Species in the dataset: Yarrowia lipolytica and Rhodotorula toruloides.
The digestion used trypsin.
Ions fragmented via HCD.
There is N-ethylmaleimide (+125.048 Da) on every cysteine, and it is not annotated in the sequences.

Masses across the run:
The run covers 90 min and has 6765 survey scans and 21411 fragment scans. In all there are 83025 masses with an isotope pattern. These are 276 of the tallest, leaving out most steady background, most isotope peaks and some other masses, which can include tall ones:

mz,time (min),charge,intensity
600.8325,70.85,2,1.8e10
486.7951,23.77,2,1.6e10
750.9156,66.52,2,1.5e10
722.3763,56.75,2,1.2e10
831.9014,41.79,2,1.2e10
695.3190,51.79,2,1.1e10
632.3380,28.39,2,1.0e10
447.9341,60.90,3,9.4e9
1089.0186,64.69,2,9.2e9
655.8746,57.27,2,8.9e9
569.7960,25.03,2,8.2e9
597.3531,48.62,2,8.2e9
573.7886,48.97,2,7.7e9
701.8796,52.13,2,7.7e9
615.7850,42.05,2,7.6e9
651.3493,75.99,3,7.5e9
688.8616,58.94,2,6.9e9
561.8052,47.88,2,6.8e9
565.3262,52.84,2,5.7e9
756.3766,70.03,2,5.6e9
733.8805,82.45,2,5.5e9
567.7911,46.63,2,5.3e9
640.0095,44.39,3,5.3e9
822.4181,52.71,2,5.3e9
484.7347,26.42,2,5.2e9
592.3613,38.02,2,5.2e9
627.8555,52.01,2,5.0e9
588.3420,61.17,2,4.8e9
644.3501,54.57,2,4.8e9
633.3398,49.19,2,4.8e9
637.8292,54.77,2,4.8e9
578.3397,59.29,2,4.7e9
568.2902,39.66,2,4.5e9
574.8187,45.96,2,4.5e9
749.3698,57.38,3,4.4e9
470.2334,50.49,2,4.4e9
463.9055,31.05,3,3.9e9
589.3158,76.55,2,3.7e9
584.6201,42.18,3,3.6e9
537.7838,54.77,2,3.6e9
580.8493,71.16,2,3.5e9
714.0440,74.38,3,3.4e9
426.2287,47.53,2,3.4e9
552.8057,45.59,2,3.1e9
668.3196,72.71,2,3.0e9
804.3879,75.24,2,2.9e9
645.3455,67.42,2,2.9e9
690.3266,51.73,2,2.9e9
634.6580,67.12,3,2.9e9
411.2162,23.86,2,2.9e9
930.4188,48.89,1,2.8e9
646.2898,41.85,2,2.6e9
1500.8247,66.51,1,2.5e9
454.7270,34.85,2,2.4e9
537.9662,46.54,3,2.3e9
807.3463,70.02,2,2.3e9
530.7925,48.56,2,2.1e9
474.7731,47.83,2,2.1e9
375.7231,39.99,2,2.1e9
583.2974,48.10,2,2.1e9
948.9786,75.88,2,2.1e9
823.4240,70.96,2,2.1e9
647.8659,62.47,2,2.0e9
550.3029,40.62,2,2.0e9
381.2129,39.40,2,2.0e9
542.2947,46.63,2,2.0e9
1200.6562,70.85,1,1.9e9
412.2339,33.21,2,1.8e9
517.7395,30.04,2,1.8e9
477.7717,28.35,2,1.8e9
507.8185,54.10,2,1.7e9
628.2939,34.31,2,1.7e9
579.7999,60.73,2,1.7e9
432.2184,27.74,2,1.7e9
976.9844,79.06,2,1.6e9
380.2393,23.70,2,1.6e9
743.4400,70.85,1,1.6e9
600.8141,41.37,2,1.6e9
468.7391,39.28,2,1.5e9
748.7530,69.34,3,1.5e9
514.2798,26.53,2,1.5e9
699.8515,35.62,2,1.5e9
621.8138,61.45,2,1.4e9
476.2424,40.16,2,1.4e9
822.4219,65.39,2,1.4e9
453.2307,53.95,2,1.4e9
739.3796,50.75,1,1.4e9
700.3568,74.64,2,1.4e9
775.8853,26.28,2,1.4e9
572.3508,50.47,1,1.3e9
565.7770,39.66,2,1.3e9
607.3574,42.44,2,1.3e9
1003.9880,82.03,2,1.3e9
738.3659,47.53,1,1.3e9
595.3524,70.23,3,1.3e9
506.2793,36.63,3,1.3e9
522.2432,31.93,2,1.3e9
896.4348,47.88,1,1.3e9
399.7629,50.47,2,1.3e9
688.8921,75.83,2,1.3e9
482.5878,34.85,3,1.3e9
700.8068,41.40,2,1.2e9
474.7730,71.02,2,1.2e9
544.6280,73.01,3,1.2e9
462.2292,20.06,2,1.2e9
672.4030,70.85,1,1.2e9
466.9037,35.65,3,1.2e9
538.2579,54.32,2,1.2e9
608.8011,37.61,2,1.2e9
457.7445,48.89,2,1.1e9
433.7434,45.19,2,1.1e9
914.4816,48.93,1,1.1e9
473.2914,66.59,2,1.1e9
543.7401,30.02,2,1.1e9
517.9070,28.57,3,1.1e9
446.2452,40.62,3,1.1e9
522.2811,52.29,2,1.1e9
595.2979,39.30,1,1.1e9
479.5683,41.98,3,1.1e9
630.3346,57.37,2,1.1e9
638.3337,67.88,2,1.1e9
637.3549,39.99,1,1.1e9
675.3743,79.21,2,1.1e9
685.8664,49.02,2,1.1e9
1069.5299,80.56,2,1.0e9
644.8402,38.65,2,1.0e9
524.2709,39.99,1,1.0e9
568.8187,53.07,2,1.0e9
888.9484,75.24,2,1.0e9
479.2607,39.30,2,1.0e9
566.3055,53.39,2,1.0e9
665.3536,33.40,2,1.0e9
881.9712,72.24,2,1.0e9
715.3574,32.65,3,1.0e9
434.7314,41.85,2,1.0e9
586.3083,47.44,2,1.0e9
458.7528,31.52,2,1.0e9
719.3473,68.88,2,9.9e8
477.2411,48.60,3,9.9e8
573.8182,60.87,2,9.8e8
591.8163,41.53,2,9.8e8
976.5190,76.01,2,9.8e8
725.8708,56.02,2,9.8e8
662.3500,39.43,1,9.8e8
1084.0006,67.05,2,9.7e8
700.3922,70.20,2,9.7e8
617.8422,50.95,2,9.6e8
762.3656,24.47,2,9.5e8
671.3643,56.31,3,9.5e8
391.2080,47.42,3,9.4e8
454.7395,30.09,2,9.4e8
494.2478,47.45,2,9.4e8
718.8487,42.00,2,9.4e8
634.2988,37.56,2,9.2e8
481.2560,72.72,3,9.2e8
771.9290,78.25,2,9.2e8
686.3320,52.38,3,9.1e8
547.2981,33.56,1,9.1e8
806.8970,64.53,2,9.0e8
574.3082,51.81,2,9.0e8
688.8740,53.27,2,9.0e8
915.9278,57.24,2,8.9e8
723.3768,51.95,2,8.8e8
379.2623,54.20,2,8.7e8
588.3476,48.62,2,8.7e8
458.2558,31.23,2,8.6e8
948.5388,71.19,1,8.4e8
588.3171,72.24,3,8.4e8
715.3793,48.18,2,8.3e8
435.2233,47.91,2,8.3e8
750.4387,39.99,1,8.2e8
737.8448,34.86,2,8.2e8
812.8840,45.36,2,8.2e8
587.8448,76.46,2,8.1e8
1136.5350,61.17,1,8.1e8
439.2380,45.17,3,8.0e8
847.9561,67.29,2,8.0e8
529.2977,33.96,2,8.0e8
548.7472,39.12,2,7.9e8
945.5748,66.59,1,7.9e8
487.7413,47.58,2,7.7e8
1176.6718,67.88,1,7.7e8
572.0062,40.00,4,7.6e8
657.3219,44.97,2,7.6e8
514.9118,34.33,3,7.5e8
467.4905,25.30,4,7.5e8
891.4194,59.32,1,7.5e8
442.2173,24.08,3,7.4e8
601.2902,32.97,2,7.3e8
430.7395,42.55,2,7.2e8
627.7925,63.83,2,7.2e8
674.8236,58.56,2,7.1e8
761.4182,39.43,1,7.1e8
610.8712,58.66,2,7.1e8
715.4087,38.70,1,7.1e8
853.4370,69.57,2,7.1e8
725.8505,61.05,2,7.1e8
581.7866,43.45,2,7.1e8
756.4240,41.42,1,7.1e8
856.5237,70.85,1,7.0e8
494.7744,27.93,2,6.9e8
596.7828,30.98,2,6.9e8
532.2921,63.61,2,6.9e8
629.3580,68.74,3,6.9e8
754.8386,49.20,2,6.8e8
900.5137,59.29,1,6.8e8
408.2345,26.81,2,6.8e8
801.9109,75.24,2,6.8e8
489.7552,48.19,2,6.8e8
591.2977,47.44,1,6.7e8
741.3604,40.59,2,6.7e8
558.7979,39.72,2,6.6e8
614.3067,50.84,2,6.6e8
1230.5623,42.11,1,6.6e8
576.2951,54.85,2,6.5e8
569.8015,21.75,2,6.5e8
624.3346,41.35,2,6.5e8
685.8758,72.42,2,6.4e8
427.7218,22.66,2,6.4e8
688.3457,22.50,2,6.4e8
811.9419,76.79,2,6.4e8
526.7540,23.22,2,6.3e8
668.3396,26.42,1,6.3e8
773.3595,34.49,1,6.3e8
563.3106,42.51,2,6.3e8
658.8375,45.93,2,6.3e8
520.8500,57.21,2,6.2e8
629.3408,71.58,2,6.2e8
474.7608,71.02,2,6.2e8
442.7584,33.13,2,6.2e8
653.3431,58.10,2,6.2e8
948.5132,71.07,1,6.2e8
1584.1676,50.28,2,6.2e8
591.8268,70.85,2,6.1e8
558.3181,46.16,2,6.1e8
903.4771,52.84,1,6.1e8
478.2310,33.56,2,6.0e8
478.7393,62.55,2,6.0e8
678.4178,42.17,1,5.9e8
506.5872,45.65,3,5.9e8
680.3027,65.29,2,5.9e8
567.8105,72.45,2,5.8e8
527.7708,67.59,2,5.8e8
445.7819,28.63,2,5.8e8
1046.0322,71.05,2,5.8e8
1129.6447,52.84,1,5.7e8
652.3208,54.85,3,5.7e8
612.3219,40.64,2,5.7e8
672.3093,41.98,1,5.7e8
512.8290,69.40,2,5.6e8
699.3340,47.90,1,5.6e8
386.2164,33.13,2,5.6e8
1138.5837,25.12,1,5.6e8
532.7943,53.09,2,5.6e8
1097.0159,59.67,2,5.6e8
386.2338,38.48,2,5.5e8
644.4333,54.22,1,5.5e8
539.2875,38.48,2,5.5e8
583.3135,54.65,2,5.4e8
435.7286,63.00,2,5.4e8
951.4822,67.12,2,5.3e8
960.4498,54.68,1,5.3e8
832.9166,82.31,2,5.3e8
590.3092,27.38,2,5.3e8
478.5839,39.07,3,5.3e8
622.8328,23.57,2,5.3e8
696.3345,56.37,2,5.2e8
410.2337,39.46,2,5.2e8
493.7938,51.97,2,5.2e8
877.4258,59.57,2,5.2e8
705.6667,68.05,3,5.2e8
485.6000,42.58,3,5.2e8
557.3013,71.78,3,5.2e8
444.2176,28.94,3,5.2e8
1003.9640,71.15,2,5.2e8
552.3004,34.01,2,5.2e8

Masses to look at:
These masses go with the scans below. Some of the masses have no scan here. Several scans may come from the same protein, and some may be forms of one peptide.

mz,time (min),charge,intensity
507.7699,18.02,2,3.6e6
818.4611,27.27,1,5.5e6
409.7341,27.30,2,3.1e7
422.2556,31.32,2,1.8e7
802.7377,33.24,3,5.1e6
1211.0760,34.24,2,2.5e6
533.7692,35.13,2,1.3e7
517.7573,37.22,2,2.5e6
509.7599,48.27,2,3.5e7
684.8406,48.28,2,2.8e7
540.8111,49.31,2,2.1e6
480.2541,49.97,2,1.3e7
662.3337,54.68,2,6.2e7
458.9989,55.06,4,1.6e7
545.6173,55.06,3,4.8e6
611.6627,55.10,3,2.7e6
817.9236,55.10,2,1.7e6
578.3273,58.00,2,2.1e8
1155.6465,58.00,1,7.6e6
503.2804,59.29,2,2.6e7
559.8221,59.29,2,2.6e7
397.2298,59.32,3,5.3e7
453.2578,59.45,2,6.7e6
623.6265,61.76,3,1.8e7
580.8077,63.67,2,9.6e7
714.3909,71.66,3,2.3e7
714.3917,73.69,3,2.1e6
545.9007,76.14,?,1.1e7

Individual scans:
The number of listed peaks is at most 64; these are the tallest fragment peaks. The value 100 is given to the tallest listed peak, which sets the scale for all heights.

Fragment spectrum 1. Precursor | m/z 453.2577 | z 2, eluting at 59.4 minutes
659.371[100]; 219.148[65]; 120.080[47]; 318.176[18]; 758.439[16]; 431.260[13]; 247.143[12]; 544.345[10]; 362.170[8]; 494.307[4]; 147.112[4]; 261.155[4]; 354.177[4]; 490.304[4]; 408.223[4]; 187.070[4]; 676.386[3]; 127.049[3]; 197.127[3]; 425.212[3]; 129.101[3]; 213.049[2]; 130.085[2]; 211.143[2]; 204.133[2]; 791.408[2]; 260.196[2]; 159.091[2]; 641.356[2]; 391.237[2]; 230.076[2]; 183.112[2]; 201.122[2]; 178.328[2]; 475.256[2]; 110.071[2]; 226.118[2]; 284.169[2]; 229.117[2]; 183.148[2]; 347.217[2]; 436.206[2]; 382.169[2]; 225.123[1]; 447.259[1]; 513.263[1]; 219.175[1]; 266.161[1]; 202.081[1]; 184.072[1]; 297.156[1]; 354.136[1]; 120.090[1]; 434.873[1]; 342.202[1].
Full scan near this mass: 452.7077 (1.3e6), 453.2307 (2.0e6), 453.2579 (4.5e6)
Suggested sequence: FVDLLGGGK
P(correct): 99%
Lower-ranked matches: n/a
Ions assigned: 120.080 immonium F | 129.101 y1-H2O | 130.085 y1-NH3 | 147.112 y1 | 201.122 int(DL-CO) | 204.133 y2 | 219.148 a2 | 229.117 int(DL) | 247.143 b2 | 261.155 y3 | 318.176 y4 | 342.202 int(DLL) | 362.170 b3 | 431.260 y5 | 447.259 a4 | 475.256 b4 | 544.345 y6 | 641.356 y7-H2O | 659.371 y7 | 758.439 y8

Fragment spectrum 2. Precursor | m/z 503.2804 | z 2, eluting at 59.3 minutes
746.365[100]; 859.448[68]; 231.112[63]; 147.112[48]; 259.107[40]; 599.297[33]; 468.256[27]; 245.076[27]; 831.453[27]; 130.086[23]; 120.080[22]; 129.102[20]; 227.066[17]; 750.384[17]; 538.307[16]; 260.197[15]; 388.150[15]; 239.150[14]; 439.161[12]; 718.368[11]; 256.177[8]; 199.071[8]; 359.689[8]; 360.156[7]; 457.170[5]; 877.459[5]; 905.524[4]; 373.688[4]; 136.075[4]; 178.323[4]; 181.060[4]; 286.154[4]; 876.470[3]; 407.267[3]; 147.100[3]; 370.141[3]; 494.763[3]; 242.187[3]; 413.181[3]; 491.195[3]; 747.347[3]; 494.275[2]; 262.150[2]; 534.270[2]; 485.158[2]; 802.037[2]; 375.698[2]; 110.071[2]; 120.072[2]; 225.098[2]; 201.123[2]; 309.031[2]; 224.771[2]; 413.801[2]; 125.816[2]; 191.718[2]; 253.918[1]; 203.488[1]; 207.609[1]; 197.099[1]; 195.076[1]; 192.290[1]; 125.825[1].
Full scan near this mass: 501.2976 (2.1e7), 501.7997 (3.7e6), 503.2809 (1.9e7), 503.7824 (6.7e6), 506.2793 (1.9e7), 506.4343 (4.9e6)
Suggested sequence: VRPDMFIK
P(correct): 98%
Lower-ranked matches: n/a
Ions assigned: 120.080 immonium F | 129.102 y1-H2O | 130.086 y1-NH3 | 147.112 y1 | 239.150 b2-NH3 | 242.187 y2-H2O | 256.177 b2 | 260.197 y2 | 373.688 b6++ | 375.698 y6++ | 407.267 y3 | 468.256 b4 | 491.195 int(PDMF) | 494.275 prec-H2O++ | 494.763 prec-NH3++ | 538.307 y4 | 599.297 b5 | 718.368 a6 | 746.365 b6 | 750.384 y6 | 831.453 a7 | 859.448 b7

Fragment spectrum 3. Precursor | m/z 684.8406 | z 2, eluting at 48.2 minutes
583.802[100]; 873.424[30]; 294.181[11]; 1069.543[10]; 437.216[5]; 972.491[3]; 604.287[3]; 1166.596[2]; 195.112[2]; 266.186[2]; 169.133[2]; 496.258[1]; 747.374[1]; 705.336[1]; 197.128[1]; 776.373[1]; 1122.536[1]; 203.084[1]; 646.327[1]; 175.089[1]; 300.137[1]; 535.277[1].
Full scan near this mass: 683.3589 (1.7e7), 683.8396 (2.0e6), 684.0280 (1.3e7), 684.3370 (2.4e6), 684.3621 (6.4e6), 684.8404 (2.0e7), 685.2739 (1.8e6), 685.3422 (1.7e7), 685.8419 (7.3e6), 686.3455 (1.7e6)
Suggested sequence: MAPPVPATPMNSR
P(correct): 99%
Lower-ranked matches: n/a
Ions assigned: 169.133 int(PV-CO) | 175.089 a2 | 195.112 int(PP) | 197.128 int(PV) | 203.084 b2 | 294.181 int(PPV) | 300.137 b3 | 437.216 y8++ | 496.258 b5 | 535.277 y10++ | 583.802 y11++ | 604.287 y5 | 705.336 y6 | 776.373 y7 | 873.424 y8 | 972.491 y9 | 1069.543 y10 | 1166.596 y11

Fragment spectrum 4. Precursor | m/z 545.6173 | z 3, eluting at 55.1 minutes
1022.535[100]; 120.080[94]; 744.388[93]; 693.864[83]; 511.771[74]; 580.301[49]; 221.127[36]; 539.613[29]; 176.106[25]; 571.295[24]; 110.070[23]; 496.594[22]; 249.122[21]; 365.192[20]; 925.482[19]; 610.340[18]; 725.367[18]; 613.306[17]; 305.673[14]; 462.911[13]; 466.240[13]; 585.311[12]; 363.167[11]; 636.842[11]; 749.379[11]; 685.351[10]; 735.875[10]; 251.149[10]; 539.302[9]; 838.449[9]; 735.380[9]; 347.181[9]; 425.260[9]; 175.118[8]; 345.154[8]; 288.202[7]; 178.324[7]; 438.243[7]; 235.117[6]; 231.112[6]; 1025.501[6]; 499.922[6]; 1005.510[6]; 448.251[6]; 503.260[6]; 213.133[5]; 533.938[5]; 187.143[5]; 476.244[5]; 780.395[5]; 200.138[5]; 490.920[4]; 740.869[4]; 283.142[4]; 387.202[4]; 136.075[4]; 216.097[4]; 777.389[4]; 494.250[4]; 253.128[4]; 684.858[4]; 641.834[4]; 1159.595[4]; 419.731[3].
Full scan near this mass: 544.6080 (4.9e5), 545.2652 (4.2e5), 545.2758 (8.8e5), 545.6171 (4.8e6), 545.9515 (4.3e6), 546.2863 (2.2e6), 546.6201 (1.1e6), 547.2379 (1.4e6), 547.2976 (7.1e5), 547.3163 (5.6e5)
Suggested sequence: FTNLHPSLDANHLR
P(correct): 99%
Lower-ranked matches: n/a
Ions assigned: 110.070 immonium H | 120.080 immonium F | 175.118 y1 | 213.133 y3++ | 216.097 int(TN) | 221.127 a2 | 231.112 b2-H2O | 235.117 int(HP) | 249.122 b2 | 251.149 int(LH) | 288.202 y2 | 305.673 y5++ | 345.154 b3-H2O | 363.167 b3 | 365.192 int(NLH) | 419.731 y7++ | 425.260 y3 | 448.251 a4 | 462.911 y12+++ | 466.240 int(TNLH) | 476.244 b4 | 496.594 y13+++ | 503.260 y9-NH3++ | 511.771 y9++ | 539.302 y4 | 539.613 prec-H2O+++ | 571.295 y10-H2O++ | 580.301 y10++ | 585.311 a5 | 610.340 y5 | 613.306 b5 | 636.842 y11++ | 684.858 y12-H2O++ | 685.351 y12-NH3++ | 693.864 y12++ | 725.367 y6 | 735.380 y13-H2O++ | 735.875 y13-NH3++ | 744.388 y13++ | 838.449 y7 | 925.482 y8 | 1005.510 y9-NH3 | 1022.535 y9 | 1025.501 b9 | 1159.595 y10

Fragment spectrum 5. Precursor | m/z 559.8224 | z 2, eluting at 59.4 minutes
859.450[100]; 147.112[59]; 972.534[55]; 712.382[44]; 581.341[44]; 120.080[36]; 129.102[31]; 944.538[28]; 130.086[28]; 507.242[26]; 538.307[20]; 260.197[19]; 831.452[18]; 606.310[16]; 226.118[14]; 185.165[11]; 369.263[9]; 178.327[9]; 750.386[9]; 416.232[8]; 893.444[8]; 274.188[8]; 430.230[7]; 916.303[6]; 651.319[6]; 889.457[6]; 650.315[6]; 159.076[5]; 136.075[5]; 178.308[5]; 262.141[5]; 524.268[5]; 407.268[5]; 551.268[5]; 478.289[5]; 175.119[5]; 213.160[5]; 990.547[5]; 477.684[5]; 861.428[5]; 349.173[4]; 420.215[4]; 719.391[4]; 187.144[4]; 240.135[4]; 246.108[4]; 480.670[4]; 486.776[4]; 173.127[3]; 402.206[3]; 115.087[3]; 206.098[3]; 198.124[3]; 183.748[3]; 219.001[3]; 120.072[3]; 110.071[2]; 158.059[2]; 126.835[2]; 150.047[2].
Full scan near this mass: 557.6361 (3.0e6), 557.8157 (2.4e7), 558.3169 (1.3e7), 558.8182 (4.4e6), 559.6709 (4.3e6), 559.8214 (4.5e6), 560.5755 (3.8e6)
Compared with scan 2, this peptide measures about 113.08 Da heavier. The two peak together, so the shorter may have broken off the longer in the ion source. Recurring here: scan 2's y1, y2, y3, y4 and y6. Shifted by that mass, divided by the ion's charge: that scan's b2 to 369.263 (b3 here), b4 to 581.341 (b5 here), b5 to 712.382 (b6 here), b6 to 859.450 (b7 here), b6++ to 430.230 (b7++ here).
Suggested sequence: LVRPDMFIK
P(correct): 99%
Lower-ranked matches: n/a
Ions assigned: 120.080 immonium F | 129.102 y1-H2O | 130.086 y1-NH3 | 147.112 y1 | 185.165 a2 | 213.160 b2 | 260.197 y2 | 369.263 b3 | 407.268 y3 | 430.230 b7++ | 538.307 y4 | 581.341 b5 | 712.382 b6 | 750.386 y6 | 831.452 a7 | 859.450 b7 | 889.457 y7-NH3 | 944.538 a8 | 972.534 b8

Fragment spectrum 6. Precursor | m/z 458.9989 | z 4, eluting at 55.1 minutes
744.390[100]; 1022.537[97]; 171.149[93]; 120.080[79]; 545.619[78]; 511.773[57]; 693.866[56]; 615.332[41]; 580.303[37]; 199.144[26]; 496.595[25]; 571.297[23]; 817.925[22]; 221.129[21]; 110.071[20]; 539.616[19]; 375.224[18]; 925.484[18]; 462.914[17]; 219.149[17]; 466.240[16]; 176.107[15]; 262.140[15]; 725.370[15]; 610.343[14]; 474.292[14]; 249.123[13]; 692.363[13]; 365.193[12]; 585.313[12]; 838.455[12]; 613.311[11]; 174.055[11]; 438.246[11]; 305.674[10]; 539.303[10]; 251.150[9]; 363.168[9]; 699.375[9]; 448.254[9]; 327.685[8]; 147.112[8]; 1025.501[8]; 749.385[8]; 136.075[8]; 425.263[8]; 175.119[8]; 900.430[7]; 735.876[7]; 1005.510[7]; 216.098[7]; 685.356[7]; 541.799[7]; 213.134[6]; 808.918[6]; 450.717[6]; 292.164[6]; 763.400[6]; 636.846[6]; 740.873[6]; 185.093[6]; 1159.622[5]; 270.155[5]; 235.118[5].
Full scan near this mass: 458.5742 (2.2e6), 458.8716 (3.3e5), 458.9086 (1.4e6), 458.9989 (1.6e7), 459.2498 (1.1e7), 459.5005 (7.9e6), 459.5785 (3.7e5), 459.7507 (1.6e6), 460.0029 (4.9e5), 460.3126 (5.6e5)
Compared with scan 4, the neutral mass is about 198.14 Da heavier. The two peak together, so the shorter may have broken off the longer in the ion source. Shared peaks include scan 4's y9, y9++, y10++, y11++, y12++, y12+++, y13++ and y13+++.
Suggested sequence: VVFTNLHPSLDANHLR
P(correct): 99%
Lower-ranked matches: n/a
Ions assigned: 110.071 immonium H | 120.080 immonium F | 171.149 a2 | 175.119 y1 | 185.093 int(PS) | 199.144 b2 | 213.134 y3++ | 216.098 int(TN) | 221.129 int(FT-CO) | 235.118 int(HP) | 249.123 int(FT) | 251.150 int(LH) | 270.155 y4++ | 305.674 y5++ | 363.168 int(FTN) | 365.193 int(NLH) | 425.263 y3 | 462.914 y12+++ | 466.240 int(TNLH) | 496.595 y13+++ | 511.773 y9++ | 539.303 y4 | 545.619 y14+++ | 571.297 y10-H2O++ | 580.303 y10++ | 610.343 y5 | 636.846 y11++ | 685.356 y12-NH3++ | 693.866 y12++ | 725.370 y6 | 735.876 y13-NH3++ | 744.390 y13++ | 808.918 y14-H2O++ | 817.925 y14++ | 838.455 y7 | 925.484 y8 | 1005.510 y9-NH3 | 1022.537 y9

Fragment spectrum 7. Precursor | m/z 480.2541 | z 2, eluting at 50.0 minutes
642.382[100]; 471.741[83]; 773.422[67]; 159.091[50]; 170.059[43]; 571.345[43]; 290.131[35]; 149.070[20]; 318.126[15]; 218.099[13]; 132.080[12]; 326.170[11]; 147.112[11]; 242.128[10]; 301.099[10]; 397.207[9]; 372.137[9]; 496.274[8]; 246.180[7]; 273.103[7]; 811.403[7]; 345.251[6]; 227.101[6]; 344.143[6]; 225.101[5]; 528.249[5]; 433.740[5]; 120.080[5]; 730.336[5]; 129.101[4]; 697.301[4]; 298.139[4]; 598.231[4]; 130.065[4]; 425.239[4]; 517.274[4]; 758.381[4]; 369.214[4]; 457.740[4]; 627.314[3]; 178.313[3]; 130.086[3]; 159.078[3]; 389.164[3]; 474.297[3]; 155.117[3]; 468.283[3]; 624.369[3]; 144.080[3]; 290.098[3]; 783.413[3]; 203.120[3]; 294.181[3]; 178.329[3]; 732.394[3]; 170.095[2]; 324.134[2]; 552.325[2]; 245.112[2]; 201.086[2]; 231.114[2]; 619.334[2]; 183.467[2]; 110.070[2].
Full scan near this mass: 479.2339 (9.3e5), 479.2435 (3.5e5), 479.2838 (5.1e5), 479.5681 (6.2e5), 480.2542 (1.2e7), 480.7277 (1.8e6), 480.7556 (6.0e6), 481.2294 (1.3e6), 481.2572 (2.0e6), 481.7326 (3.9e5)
Suggested sequence: WMAPEVVK
P(correct): 99%
Lower-ranked matches: n/a
Ions assigned: 129.101 y1-H2O | 130.086 y1-NH3 | 147.112 y1 | 159.091 immonium W | 227.101 int(PE) | 246.180 y2 | 290.131 a2 | 298.139 int(APE) | 318.126 b2 | 326.170 int(PEV) | 345.251 y3 | 389.164 b3 | 397.207 int(APEV) | 425.239 int(PEVV) | 471.741 prec-NH3++ | 474.297 y4 | 571.345 y5 | 624.369 y6-H2O | 642.382 y6 | 773.422 y7

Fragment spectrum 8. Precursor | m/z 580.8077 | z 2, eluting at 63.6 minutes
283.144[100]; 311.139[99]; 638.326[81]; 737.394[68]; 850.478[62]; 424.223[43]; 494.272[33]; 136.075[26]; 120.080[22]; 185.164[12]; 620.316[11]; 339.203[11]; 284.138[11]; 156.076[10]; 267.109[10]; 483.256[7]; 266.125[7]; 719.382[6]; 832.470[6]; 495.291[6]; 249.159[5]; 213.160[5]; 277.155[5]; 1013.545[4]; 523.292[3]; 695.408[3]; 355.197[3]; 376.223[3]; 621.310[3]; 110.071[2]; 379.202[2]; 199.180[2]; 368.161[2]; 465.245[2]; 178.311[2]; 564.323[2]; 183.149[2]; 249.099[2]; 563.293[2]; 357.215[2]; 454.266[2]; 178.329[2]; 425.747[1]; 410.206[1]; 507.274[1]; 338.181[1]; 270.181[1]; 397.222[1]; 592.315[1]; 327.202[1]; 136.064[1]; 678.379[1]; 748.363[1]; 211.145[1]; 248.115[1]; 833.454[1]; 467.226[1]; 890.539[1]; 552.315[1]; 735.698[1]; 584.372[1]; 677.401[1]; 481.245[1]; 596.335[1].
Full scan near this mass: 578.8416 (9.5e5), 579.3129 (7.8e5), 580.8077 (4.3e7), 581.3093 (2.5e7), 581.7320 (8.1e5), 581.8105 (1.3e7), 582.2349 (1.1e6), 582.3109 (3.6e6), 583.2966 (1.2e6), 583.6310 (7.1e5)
Suggested sequence: unassigned

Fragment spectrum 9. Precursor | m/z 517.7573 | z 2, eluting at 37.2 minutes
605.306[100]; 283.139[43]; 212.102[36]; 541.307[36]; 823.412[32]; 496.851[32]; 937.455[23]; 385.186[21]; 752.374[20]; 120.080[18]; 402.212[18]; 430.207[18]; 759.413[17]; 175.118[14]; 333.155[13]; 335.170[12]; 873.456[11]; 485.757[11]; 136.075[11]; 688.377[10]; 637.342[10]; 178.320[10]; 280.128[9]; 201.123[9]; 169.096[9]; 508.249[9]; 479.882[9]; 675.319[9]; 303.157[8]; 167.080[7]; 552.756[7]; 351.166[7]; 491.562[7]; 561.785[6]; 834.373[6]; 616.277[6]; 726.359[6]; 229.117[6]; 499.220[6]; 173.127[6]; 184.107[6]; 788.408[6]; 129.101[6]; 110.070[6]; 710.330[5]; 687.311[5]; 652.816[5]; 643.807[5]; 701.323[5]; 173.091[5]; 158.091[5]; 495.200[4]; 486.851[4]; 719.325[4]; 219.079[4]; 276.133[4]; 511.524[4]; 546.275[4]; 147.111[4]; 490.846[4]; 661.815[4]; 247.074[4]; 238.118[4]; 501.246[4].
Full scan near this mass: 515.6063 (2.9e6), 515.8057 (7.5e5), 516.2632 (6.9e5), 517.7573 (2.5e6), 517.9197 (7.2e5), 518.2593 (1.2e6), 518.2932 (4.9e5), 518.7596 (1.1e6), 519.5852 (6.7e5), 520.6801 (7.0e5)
Suggested sequence: PNAFPSVM[Oxidation]R
P(correct): 98%
Lower-ranked matches: n/a
Ions assigned: 120.080 immonium F | 158.091 y1-NH3 | 175.118 y1 | 184.107 a2 | 212.102 b2 | 283.139 b3 | 303.157 y5++ | 333.155 int(NAF) | 402.212 a4 | 430.207 b4 | 485.757 prec-CH4SO++ | 508.249 y4 | 541.307 y5-CH4SO | 605.306 y5 | 688.377 y6-CH4SO | 752.374 y6 | 759.413 y7-CH4SO | 823.412 y7 | 873.456 y8-CH4SO | 937.455 y8

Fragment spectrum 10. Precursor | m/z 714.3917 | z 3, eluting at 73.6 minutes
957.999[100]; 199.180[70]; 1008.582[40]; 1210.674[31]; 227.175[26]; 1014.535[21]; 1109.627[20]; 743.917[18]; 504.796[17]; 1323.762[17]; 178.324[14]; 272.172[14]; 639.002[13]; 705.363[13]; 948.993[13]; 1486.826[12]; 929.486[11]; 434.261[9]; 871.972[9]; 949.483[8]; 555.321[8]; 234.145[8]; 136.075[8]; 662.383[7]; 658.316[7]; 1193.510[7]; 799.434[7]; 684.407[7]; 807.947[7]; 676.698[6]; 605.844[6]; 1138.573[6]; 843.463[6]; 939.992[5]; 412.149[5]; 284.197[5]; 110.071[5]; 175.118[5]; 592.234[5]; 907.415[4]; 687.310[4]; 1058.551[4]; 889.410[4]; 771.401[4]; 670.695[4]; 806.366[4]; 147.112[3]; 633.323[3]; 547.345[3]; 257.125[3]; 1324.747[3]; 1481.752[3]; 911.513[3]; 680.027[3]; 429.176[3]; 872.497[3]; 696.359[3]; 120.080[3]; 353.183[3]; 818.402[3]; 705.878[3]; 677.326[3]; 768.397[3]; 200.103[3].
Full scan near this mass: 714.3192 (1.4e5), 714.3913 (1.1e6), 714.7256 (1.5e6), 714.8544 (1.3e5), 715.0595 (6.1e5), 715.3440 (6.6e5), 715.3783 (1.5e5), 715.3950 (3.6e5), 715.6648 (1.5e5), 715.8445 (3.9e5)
Suggested sequence: LLGDGAQYLTTPNLHITVSK
P(correct): 99%
Lower-ranked matches: n/a
Ions assigned: 110.071 immonium H | 136.075 immonium Y | 147.112 y1 | 199.180 a2 | 200.103 int(AQ) | 227.175 b2 | 234.145 y2 | 257.125 int(GAQ) | 284.197 b3 | 434.261 y4 | 504.796 y9++ | 547.345 y5 | 555.321 y10++ | 605.844 y11++ | 639.002 y18+++ | 662.383 y12++ | 676.698 y19+++ | 684.407 y6 | 743.917 y13++ | 799.434 y14-NH3++ | 807.947 y14++ | 818.402 b8 | 843.463 y15++ | 871.972 y16++ | 929.486 y17++ | 948.993 y18-H2O++ | 949.483 y18-NH3++ | 957.999 y18++ | 1008.582 y9 | 1014.535 y19++ | 1109.627 y10 | 1210.674 y11 | 1323.762 y12 | 1486.826 y13

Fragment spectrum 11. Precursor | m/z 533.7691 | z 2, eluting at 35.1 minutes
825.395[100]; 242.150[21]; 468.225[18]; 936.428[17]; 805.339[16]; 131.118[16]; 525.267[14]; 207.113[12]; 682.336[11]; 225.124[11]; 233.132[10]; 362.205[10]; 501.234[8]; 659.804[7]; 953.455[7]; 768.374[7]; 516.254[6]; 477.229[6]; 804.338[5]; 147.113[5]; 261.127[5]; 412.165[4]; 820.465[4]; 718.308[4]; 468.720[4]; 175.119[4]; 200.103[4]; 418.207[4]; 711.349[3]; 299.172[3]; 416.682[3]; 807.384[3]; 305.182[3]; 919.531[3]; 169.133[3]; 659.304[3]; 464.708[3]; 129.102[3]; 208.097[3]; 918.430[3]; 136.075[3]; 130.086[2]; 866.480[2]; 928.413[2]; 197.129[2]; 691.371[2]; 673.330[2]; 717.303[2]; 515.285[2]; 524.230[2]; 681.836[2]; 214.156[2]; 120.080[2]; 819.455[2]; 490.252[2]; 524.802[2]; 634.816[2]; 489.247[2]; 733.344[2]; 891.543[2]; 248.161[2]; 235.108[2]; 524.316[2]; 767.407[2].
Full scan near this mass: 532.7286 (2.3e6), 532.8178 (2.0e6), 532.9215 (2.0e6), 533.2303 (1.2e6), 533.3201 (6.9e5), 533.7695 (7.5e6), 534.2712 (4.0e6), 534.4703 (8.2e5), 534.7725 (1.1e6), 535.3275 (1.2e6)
Suggested sequence: LQGGWYGGTK
P(correct): 99%
Lower-ranked matches: n/a
Ions assigned: 129.102 y1-H2O | 130.086 y1-NH3 | 136.075 immonium Y | 147.113 y1 | 214.156 a2 | 225.124 b2-NH3 | 242.150 b2 | 248.161 y2 | 299.172 b3 | 305.182 y3 | 362.205 y4 | 468.225 y9-H2O++ | 468.720 y9-NH3++ | 477.229 y9++ | 525.267 y5 | 711.349 y6 | 768.374 y7 | 807.384 y8-H2O | 825.395 y8 | 936.428 y9-NH3 | 953.455 y9

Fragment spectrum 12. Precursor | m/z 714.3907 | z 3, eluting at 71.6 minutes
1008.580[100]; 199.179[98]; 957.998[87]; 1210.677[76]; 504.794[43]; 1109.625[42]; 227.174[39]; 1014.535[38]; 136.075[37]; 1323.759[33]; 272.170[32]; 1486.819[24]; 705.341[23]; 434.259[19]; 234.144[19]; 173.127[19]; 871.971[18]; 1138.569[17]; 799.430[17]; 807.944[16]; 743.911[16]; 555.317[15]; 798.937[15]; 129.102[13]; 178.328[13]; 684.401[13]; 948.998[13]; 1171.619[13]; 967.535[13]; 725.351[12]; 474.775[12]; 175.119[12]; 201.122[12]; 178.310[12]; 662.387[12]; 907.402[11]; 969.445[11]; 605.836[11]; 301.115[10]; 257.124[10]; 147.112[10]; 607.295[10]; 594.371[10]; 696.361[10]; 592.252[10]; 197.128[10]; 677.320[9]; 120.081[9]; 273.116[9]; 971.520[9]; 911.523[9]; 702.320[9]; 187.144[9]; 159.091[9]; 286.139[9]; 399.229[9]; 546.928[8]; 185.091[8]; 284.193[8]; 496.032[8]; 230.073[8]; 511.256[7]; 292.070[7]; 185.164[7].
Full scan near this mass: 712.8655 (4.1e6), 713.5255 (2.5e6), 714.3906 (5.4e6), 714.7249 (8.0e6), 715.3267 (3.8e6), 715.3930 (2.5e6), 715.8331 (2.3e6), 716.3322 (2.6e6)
The same precursor as scan 10, but 2 min earlier. Recurring here: scan 10's y12, y12++, y13, y13++, y14++, y16++, y18++ and y19++.
Suggested sequence: LLGDGAQYLTTPNLHITVSK
P(correct): 99%
Lower-ranked matches: n/a
Ions assigned: 129.102 y1-H2O | 136.075 immonium Y | 147.112 y1 | 173.127 int(TV-CO) | 199.179 a2 | 201.122 int(TV) | 227.174 b2 | 234.144 y2 | 257.124 int(GAQ) | 284.193 b3 | 286.139 int(LGD) | 301.115 int(GDGA) | 434.259 y4 | 504.794 y9++ | 555.317 y10++ | 605.836 y11++ | 662.387 y12++ | 684.401 y6 | 743.911 y13++ | 798.937 y14-H2O++ | 799.430 y14-NH3++ | 807.944 y14++ | 871.971 y16++ | 911.523 y8 | 948.998 y18-H2O++ | 957.998 y18++ | 1008.580 y9 | 1014.535 y19++ | 1109.625 y10 | 1210.677 y11 | 1323.759 y12 | 1486.819 y13

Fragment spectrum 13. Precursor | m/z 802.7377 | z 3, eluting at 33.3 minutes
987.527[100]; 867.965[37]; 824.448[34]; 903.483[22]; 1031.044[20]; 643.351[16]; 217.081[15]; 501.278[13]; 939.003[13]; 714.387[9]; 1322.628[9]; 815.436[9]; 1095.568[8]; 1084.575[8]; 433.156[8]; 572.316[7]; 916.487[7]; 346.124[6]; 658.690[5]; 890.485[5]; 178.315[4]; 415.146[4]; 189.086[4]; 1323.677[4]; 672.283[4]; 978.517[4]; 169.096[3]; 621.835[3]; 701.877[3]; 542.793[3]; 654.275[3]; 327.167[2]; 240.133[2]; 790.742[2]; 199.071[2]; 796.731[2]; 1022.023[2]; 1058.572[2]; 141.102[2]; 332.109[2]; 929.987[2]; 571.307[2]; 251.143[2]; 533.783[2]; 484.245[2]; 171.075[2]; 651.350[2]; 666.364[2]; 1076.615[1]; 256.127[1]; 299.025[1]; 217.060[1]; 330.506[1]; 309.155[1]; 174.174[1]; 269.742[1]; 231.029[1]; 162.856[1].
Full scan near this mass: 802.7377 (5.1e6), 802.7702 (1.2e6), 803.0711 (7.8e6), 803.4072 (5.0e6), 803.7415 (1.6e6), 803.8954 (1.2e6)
Suggested sequence: TDESPAASPARPAAPATTAAAPASAR
P(correct): 99%
Lower-ranked matches: n/a
Ions assigned: 141.102 int(PA-CO) | 169.096 int(PA) | 189.086 a2 | 199.071 b2-H2O | 217.081 b2 | 240.133 int(PAA) | 251.143 y5++ | 256.127 int(SPA) | 327.167 int(SPAA) | 332.109 int(DES) | 346.124 b3 | 415.146 b4-H2O | 433.156 b4 | 501.278 y5 | 533.783 y12-H2O++ | 542.793 y12++ | 572.316 y6 | 643.351 y7 | 654.275 b7-H2O | 672.283 b7 | 714.387 y8 | 796.731 prec-H2O+++ | 815.436 y9 | 824.448 y18++ | 867.965 y19++ | 903.483 y20++ | 916.487 y10 | 939.003 y21++ | 978.517 y22-H2O++ | 987.527 y11 | 1031.044 y23++ | 1084.575 y12 | 1095.568 y24++ | 1322.628 b14

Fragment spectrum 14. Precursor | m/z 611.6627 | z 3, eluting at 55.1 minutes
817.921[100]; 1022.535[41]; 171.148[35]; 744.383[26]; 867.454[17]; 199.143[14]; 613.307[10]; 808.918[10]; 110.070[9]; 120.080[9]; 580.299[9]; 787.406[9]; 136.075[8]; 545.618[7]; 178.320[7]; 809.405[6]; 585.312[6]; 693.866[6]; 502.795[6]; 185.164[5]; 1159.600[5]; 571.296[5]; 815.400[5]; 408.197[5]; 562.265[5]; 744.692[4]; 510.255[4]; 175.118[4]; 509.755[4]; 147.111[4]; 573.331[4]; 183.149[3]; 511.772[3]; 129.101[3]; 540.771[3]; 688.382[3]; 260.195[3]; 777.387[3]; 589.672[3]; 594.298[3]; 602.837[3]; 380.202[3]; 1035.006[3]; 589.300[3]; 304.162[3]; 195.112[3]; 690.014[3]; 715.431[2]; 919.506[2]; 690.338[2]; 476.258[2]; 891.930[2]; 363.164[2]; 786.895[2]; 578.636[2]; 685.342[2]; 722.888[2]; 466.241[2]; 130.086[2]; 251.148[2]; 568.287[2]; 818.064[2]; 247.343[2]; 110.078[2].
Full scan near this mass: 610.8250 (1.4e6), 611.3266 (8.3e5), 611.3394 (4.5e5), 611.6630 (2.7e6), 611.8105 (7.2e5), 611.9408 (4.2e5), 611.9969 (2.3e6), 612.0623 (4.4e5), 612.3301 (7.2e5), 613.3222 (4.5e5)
The same neutral mass as scan 6, at another charge and at about the same time. Recurring here: scan 6's y1, y9, y9++, y10++, y12++, y13++, y14++ and y14+++.
Suggested sequence: VVFTNLHPSLDANHLR
P(correct): 90%
Lower-ranked matches: n/a
Ions assigned: 110.070 immonium H | 120.080 immonium F | 171.148 a2 | 175.118 y1 | 199.143 b2 | 251.148 int(LH) | 363.164 int(FTN) | 466.241 int(TNLH) | 511.772 y9++ | 545.618 y14+++ | 571.296 y10-H2O++ | 578.636 y15+++ | 580.299 y10++ | 685.342 y12-NH3++ | 693.866 y12++ | 744.383 y13++ | 808.918 y14-H2O++ | 809.405 y14-NH3++ | 817.921 y14++ | 867.454 y15++ | 1022.535 y9 | 1159.600 y10

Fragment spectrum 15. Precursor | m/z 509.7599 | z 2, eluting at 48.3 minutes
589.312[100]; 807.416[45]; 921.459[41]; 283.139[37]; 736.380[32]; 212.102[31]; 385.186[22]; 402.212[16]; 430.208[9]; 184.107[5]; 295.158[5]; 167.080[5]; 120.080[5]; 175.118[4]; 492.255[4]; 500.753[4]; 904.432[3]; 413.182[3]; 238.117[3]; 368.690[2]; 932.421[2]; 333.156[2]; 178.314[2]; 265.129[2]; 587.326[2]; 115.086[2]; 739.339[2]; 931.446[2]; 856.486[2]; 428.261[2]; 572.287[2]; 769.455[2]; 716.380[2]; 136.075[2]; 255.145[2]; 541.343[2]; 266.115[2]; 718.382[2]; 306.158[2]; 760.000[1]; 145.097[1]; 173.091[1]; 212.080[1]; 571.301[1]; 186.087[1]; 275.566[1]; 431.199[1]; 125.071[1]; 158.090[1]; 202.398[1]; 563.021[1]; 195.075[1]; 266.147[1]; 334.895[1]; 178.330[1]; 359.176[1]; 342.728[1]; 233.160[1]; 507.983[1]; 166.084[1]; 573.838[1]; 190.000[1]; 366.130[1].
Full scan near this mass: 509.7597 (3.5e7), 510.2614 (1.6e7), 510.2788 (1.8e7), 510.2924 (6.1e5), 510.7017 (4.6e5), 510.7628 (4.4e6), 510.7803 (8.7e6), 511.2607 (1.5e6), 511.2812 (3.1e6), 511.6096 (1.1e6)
Against scan 9, the neutral mass is about 15.99 Da lighter. Recurring here: that scan's b2, b3, b4 and y1. Shifted by that mass, divided by the ion's charge: that scan's y4 to 492.255, y5 to 589.312, y5++ to 295.158, y6 to 736.380, y7 to 807.416.
Suggested sequence: PNAFPSVMR
P(correct): 99%
Lower-ranked matches: n/a
Ions assigned: 120.080 immonium F | 158.090 y1-NH3 | 175.118 y1 | 184.107 a2 | 186.087 int(NA) | 195.075 b2-NH3 | 212.102 b2 | 238.117 y4-NH3++ | 255.145 a3 | 265.129 b3-H2O | 266.115 b3-NH3 | 283.139 b3 | 295.158 y5++ | 306.158 y2 | 333.156 int(NAF) | 368.690 y6++ | 402.212 a4 | 413.182 b4-NH3 | 430.208 b4 | 492.255 y4 | 500.753 prec-H2O++ | 571.301 y5-H2O | 572.287 y5-NH3 | 589.312 y5 | 736.380 y6 | 807.416 y7 | 904.432 y8-NH3 | 921.459 y8

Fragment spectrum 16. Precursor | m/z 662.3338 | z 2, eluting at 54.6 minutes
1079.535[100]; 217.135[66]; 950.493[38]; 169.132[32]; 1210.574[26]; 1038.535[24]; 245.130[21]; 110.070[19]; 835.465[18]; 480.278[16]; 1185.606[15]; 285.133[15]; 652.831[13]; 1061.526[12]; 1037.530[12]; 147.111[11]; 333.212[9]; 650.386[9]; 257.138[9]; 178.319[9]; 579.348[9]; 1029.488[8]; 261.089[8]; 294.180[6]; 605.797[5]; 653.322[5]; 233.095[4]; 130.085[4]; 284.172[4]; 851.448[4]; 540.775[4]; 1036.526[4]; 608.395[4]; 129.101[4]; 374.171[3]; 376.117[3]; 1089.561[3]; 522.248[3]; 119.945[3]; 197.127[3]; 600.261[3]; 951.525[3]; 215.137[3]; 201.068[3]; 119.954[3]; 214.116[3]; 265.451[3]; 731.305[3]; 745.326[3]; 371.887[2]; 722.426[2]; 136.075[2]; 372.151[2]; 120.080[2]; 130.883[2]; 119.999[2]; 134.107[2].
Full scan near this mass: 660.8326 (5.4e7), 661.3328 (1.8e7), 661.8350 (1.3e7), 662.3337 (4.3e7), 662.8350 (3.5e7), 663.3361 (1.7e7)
Suggested sequence: IMEDGQAVFSVK
P(correct): 99%
Lower-ranked matches: n/a
Ions assigned: 120.080 immonium F | 129.101 y1-H2O | 130.085 y1-NH3 | 147.111 y1 | 217.135 a2 | 233.095 int(ME-CO) | 245.130 b2 | 261.089 int(ME) | 333.212 y3 | 372.151 int(DGQA) | 374.171 b3 | 376.117 int(MED) | 480.278 y4 | 579.348 y5 | 605.797 y11++ | 650.386 y6 | 653.322 prec-H2O++ | 835.465 y8 | 950.493 y9 | 1061.526 y10-H2O | 1079.535 y10 | 1210.574 y11

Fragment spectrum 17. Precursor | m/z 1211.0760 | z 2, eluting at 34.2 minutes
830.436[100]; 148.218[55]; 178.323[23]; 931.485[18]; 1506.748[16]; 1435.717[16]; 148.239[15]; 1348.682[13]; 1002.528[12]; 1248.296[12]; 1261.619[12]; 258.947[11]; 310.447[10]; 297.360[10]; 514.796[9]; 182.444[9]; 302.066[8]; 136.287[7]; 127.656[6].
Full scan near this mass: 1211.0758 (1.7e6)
Suggested sequence: STGQAGVEGQASSSTAATPPSSSSIR
P(correct): 90%
Lower-ranked matches: n/a
Ions assigned: 830.436 y8 | 931.485 y9 | 1002.528 y10 | 1261.619 y13 | 1348.682 y14 | 1435.717 y15 | 1506.748 y16

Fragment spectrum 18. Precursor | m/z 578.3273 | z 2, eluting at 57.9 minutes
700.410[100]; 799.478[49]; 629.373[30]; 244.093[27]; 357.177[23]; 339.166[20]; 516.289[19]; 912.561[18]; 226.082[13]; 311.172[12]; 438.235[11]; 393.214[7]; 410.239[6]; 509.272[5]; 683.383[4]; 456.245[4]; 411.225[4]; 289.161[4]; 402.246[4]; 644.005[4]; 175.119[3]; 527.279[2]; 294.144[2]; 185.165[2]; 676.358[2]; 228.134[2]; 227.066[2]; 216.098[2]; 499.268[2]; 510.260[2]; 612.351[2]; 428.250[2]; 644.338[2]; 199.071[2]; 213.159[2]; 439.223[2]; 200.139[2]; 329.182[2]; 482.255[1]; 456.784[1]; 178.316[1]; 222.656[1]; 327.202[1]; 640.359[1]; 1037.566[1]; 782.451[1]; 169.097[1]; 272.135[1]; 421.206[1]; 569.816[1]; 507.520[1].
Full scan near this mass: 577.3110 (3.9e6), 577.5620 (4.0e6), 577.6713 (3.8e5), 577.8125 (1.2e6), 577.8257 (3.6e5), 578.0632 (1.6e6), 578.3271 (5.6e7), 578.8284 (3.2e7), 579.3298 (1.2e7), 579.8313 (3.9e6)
Suggested sequence: ENLVALNLNR
P(correct): 99%
Lower-ranked matches: n/a
Ions assigned: 175.119 y1 | 185.165 int(LV-CO) | 200.139 int(NL-CO) | 213.159 int(LV) | 216.098 a2 | 226.082 b2-H2O | 227.066 b2-NH3 | 228.134 int(NL) | 244.093 b2 | 272.135 y2-NH3 | 289.161 y2 | 327.202 int(NLV) | 329.182 a3 | 339.166 b3-H2O | 357.177 b3 | 402.246 y3 | 428.250 a4 | 438.235 b4-H2O | 439.223 b4-NH3 | 456.245 b4 | 456.784 y8++ | 509.272 b5-H2O | 510.260 b5-NH3 | 516.289 y4 | 527.279 b5 | 569.816 prec-NH3++ | 612.351 y5-NH3 | 629.373 y5 | 640.359 b6 | 683.383 y6-NH3 | 700.410 y6 | 782.451 y7-NH3 | 799.478 y7 | 912.561 y8

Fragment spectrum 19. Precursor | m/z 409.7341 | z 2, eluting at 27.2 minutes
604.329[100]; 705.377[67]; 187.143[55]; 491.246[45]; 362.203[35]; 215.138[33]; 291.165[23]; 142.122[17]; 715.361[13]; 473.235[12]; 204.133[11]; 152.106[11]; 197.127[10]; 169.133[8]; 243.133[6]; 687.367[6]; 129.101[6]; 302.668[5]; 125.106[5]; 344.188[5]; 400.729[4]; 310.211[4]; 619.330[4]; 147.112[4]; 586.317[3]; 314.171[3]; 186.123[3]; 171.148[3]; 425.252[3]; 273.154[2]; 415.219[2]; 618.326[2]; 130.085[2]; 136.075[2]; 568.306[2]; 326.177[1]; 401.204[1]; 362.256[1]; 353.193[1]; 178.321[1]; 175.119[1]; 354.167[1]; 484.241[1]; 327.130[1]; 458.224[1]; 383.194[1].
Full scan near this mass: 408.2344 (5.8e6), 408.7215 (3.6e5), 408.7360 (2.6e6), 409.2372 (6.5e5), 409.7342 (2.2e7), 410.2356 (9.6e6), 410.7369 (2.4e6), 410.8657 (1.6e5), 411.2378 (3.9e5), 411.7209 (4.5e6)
Suggested sequence: LTIEASGK
P(correct): 99%
Lower-ranked matches: n/a
Ions assigned: 129.101 y1-H2O | 130.085 y1-NH3 | 147.112 y1 | 186.123 y2-H2O | 187.143 a2 | 197.127 b2-H2O | 204.133 y2 | 215.138 b2 | 243.133 int(IE) | 273.154 y3-H2O | 291.165 y3 | 302.668 y6++ | 310.211 b3-H2O | 314.171 int(IEA) | 344.188 y4-H2O | 353.193 y7++ | 362.203 y4 | 400.729 prec-H2O++ | 401.204 int(IEAS) | 415.219 int(TIEA) | 473.235 y5-H2O | 491.246 y5 | 586.317 y6-H2O | 604.329 y6 | 687.367 y7-H2O | 705.377 y7

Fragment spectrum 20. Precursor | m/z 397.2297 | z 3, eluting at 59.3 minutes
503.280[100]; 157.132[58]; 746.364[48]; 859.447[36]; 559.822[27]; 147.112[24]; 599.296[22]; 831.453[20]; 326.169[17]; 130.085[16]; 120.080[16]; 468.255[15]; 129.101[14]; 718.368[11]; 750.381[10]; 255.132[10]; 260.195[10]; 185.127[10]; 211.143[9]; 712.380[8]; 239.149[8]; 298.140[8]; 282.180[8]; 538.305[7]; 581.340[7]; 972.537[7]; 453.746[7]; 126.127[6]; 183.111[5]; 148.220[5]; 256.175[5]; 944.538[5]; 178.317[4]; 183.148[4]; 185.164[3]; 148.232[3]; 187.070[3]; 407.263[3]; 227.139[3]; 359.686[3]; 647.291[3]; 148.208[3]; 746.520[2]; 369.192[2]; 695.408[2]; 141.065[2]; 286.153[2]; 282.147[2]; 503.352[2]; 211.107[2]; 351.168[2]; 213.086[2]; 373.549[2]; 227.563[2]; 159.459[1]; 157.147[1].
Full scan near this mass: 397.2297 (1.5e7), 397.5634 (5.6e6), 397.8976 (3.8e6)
Relative to scan 5, this peptide measures about 71.04 Da heavier. The two peak together, so the shorter may have broken off the longer in the ion source. The peaks in common include scan 5's y1, y2, y3, y4 and y6.
Suggested sequence: ALVRPDMFIK
P(correct): 99%
Lower-ranked matches: n/a
Ions assigned: 120.080 immonium F | 129.101 y1-H2O | 130.085 y1-NH3 | 147.112 y1 | 157.132 a2 | 185.127 b2 | 213.086 int(PD) | 256.175 int(VR) | 260.195 y2 | 373.549 y9+++ | 407.263 y3 | 453.746 y7++ | 468.255 int(VRPD) | 503.280 y8++ | 538.305 y4 | 559.822 y9++ | 750.381 y6

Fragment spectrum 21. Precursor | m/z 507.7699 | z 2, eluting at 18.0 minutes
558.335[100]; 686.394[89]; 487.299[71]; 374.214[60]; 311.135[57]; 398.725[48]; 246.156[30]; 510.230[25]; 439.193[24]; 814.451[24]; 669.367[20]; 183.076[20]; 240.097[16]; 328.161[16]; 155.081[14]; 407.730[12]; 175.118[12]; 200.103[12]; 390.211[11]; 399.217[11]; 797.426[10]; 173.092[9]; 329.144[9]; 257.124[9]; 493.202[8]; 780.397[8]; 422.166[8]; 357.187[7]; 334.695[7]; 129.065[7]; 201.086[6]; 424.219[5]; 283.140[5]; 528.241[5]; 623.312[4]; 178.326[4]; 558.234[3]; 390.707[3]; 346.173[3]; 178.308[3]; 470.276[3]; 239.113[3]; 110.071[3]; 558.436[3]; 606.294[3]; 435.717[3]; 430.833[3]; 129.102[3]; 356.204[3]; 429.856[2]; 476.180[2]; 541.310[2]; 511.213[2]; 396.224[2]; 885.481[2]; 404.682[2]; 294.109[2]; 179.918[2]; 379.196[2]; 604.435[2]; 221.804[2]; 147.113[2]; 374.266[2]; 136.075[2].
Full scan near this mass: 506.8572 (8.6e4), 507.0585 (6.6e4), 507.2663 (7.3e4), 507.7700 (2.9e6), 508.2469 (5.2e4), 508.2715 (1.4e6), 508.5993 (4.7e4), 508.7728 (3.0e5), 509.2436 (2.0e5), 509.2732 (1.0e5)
Suggested sequence: EAQQALQAR
P(correct): 99%
Lower-ranked matches: n/a
Ions assigned: 173.092 a2 | 175.118 y1 | 183.076 b2-H2O | 200.103 int(AQ) | 201.086 b2 | 246.156 y2 | 257.124 int(QQ) | 311.135 b3-H2O | 328.161 int(AQQ) | 329.144 b3 | 356.204 y3-H2O | 357.187 y3-NH3 | 374.214 y3 | 399.217 y7-NH3++ | 407.730 y7++ | 439.193 b4-H2O | 470.276 y4-NH3 | 487.299 y4 | 510.230 b5-H2O | 511.213 b5-NH3 | 528.241 b5 | 541.310 y5-NH3 | 558.335 y5 | 623.312 b6-H2O | 669.367 y6-NH3 | 686.394 y6 | 797.426 y7-NH3 | 814.451 y7 | 885.481 y8

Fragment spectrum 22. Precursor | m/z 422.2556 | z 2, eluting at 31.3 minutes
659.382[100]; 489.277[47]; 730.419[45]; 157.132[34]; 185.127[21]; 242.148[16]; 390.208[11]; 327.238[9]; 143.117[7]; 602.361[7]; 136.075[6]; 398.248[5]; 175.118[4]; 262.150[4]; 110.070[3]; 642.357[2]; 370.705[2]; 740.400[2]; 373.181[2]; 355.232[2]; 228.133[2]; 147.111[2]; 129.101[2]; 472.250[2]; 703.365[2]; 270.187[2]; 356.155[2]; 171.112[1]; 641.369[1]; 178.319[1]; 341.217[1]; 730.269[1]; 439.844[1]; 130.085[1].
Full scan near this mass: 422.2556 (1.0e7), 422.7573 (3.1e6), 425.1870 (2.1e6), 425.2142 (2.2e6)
Suggested sequence: LAGIVQSR
P(correct): 99%
Lower-ranked matches: n/a
Ions assigned: 143.117 int(GI-CO) | 157.132 a2 | 171.112 int(GI) | 175.118 y1 | 185.127 b2 | 228.133 int(VQ) | 242.148 b3 | 262.150 y2 | 327.238 a4 | 341.217 int(IVQ) | 355.232 b4 | 373.181 y3-NH3 | 390.208 y3 | 472.250 y4-NH3 | 489.277 y4 | 602.361 y5 | 641.369 y6-H2O | 642.357 y6-NH3 | 659.382 y6 | 730.419 y7

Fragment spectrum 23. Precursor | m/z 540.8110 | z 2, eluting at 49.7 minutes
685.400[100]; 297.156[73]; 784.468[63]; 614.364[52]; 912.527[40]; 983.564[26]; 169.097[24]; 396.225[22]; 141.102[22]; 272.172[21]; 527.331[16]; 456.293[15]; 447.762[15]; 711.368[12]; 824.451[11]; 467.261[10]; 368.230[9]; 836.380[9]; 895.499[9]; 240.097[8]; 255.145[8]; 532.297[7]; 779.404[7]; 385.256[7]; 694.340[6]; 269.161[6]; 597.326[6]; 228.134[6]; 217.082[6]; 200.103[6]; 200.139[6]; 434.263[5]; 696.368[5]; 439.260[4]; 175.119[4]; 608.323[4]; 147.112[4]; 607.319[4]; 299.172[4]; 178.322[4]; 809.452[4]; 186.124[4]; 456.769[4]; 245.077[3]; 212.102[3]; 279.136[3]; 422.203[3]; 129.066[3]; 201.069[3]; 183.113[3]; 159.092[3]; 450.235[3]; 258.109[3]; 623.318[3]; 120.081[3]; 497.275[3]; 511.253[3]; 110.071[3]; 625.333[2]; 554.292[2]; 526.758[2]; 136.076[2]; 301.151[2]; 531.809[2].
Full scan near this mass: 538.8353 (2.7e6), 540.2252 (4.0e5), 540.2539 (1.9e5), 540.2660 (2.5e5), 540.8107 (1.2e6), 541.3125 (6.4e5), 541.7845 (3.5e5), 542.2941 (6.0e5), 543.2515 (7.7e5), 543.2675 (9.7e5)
Suggested sequence: KGQ[Ammonia-loss]AGISALPR
P(correct): 35%
Lower-ranked matches: n/a
Ions assigned: 169.097 b2-NH3 | 175.119 y1 | 186.124 b2 | 240.097 int(GQ[Ammonia-loss]A) | 255.145 y2-NH3 | 269.161 a3 | 272.172 y2 | 297.156 b3 | 368.230 y3-NH3 | 385.256 y3 | 396.225 b9-H2O++ | 456.293 y4 | 531.809 prec-H2O++ | 532.297 prec-NH3++ | 607.319 b7-H2O | 625.333 b7 | 696.368 b8 | 784.468 y8 | 809.452 b9 | 895.499 y9

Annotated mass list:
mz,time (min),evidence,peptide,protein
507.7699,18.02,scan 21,EAQQALQAR,RRM domain-containing protein (A0A2S9ZZD8)
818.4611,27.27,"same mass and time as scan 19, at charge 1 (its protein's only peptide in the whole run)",LTIEASGK,Phosphatidylglycerol/phosphatidylinositol transfer protein (A0A061AYN5) (rests on one peptide)
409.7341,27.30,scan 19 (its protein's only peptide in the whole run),LTIEASGK,Phosphatidylglycerol/phosphatidylinositol transfer protein (A0A061AYN5) (rests on one peptide)
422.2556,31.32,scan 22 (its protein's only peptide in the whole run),LAGIVQSR,DASH complex subunit SPC19 (A0A0K3C8J0) (rests on one peptide)
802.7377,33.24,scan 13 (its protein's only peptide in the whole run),TDESPAASPARPAAPATTAAAPASAR,Proteophosphoglycan ppg4 (A0A0K3CM82) (rests on one peptide)
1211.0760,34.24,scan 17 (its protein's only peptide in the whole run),STGQAGVEGQASSSTAATPPSSSSIR,Uncharacterized protein (A0A2T0AAU1) (rests on one peptide)
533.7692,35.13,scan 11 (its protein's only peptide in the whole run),LQGGWYGGTK,Proteophosphoglycan 5 (A0A0K3CPD8) (rests on one peptide)
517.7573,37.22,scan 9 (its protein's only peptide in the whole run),PNAFPSVM[Oxidation]R,MFS transporter (A0A0K3CEZ7) (rests on one peptide)
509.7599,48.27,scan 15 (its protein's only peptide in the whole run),PNAFPSVMR,MFS transporter (A0A0K3CEZ7) (rests on one peptide)
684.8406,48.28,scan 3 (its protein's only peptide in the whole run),MAPPVPATPMNSR,DASH complex subunit DUO1 (A0A0K3CNL6) (rests on one peptide)
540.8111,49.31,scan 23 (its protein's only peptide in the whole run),KGQ[Ammonia-loss]AGISALPR (only a guess),"Uncharacterized protein (A0A0K3CAF0), if the peptide is right (rests on one peptide)"
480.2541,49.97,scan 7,WMAPEVVK,non-specific serine/threonine protein kinase (A0A0K3CTD7)
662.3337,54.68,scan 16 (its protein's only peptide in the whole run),IMEDGQAVFSVK,RHTO0S21e02696g1_1 (A0A061BG80) (rests on one peptide)
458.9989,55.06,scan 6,VVFTNLHPSLDANHLR,RRM domain-containing protein (A0A2S9ZZD8)
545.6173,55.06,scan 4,FTNLHPSLDANHLR,RRM domain-containing protein (A0A2S9ZZD8)
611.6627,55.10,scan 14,VVFTNLHPSLDANHLR,RRM domain-containing protein (A0A2S9ZZD8)
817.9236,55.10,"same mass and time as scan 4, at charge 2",FTNLHPSLDANHLR,RRM domain-containing protein (A0A2S9ZZD8)
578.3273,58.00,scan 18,ENLVALNLNR,Ribosomal protein L18e/L15P (A0A2T0AIR1)
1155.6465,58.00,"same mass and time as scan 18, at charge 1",ENLVALNLNR,Ribosomal protein L18e/L15P (A0A2T0AIR1)
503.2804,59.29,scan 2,VRPDMFIK,Ribosomal protein L18e/L15P (A0A2T0AIR1)
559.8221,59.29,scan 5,LVRPDMFIK,Ribosomal protein L18e/L15P (A0A2T0AIR1)
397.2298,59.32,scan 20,ALVRPDMFIK,Ribosomal protein L18e/L15P (A0A2T0AIR1)
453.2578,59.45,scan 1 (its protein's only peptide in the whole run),FVDLLGGGK,t-SNARE (A0A2T0A391) (rests on one peptide)
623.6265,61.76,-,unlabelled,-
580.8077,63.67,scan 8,unlabelled,-
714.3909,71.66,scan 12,LLGDGAQYLTTPNLHITVSK,Ribosomal protein L18e/L15P (A0A2T0AIR1)
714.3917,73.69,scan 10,LLGDGAQYLTTPNLHITVSK,Ribosomal protein L18e/L15P (A0A2T0AIR1)
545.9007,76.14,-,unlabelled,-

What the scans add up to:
- Scans 2, 5, 10, 12, 18 and 20: 5 peptides of Ribosomal protein L18e/L15P (AAT19DRAFT_8950, A0A2T0AIR1). These scans cover residues 138-147, 183-202 and 230-239 of its 310 residues.
- Scans 4, 6, 14 and 21: 3 peptides of RRM domain-containing protein (AAT19DRAFT_10641, A0A2S9ZZD8). These scans cover residues 9-24 and 665-673 of its 822 residues.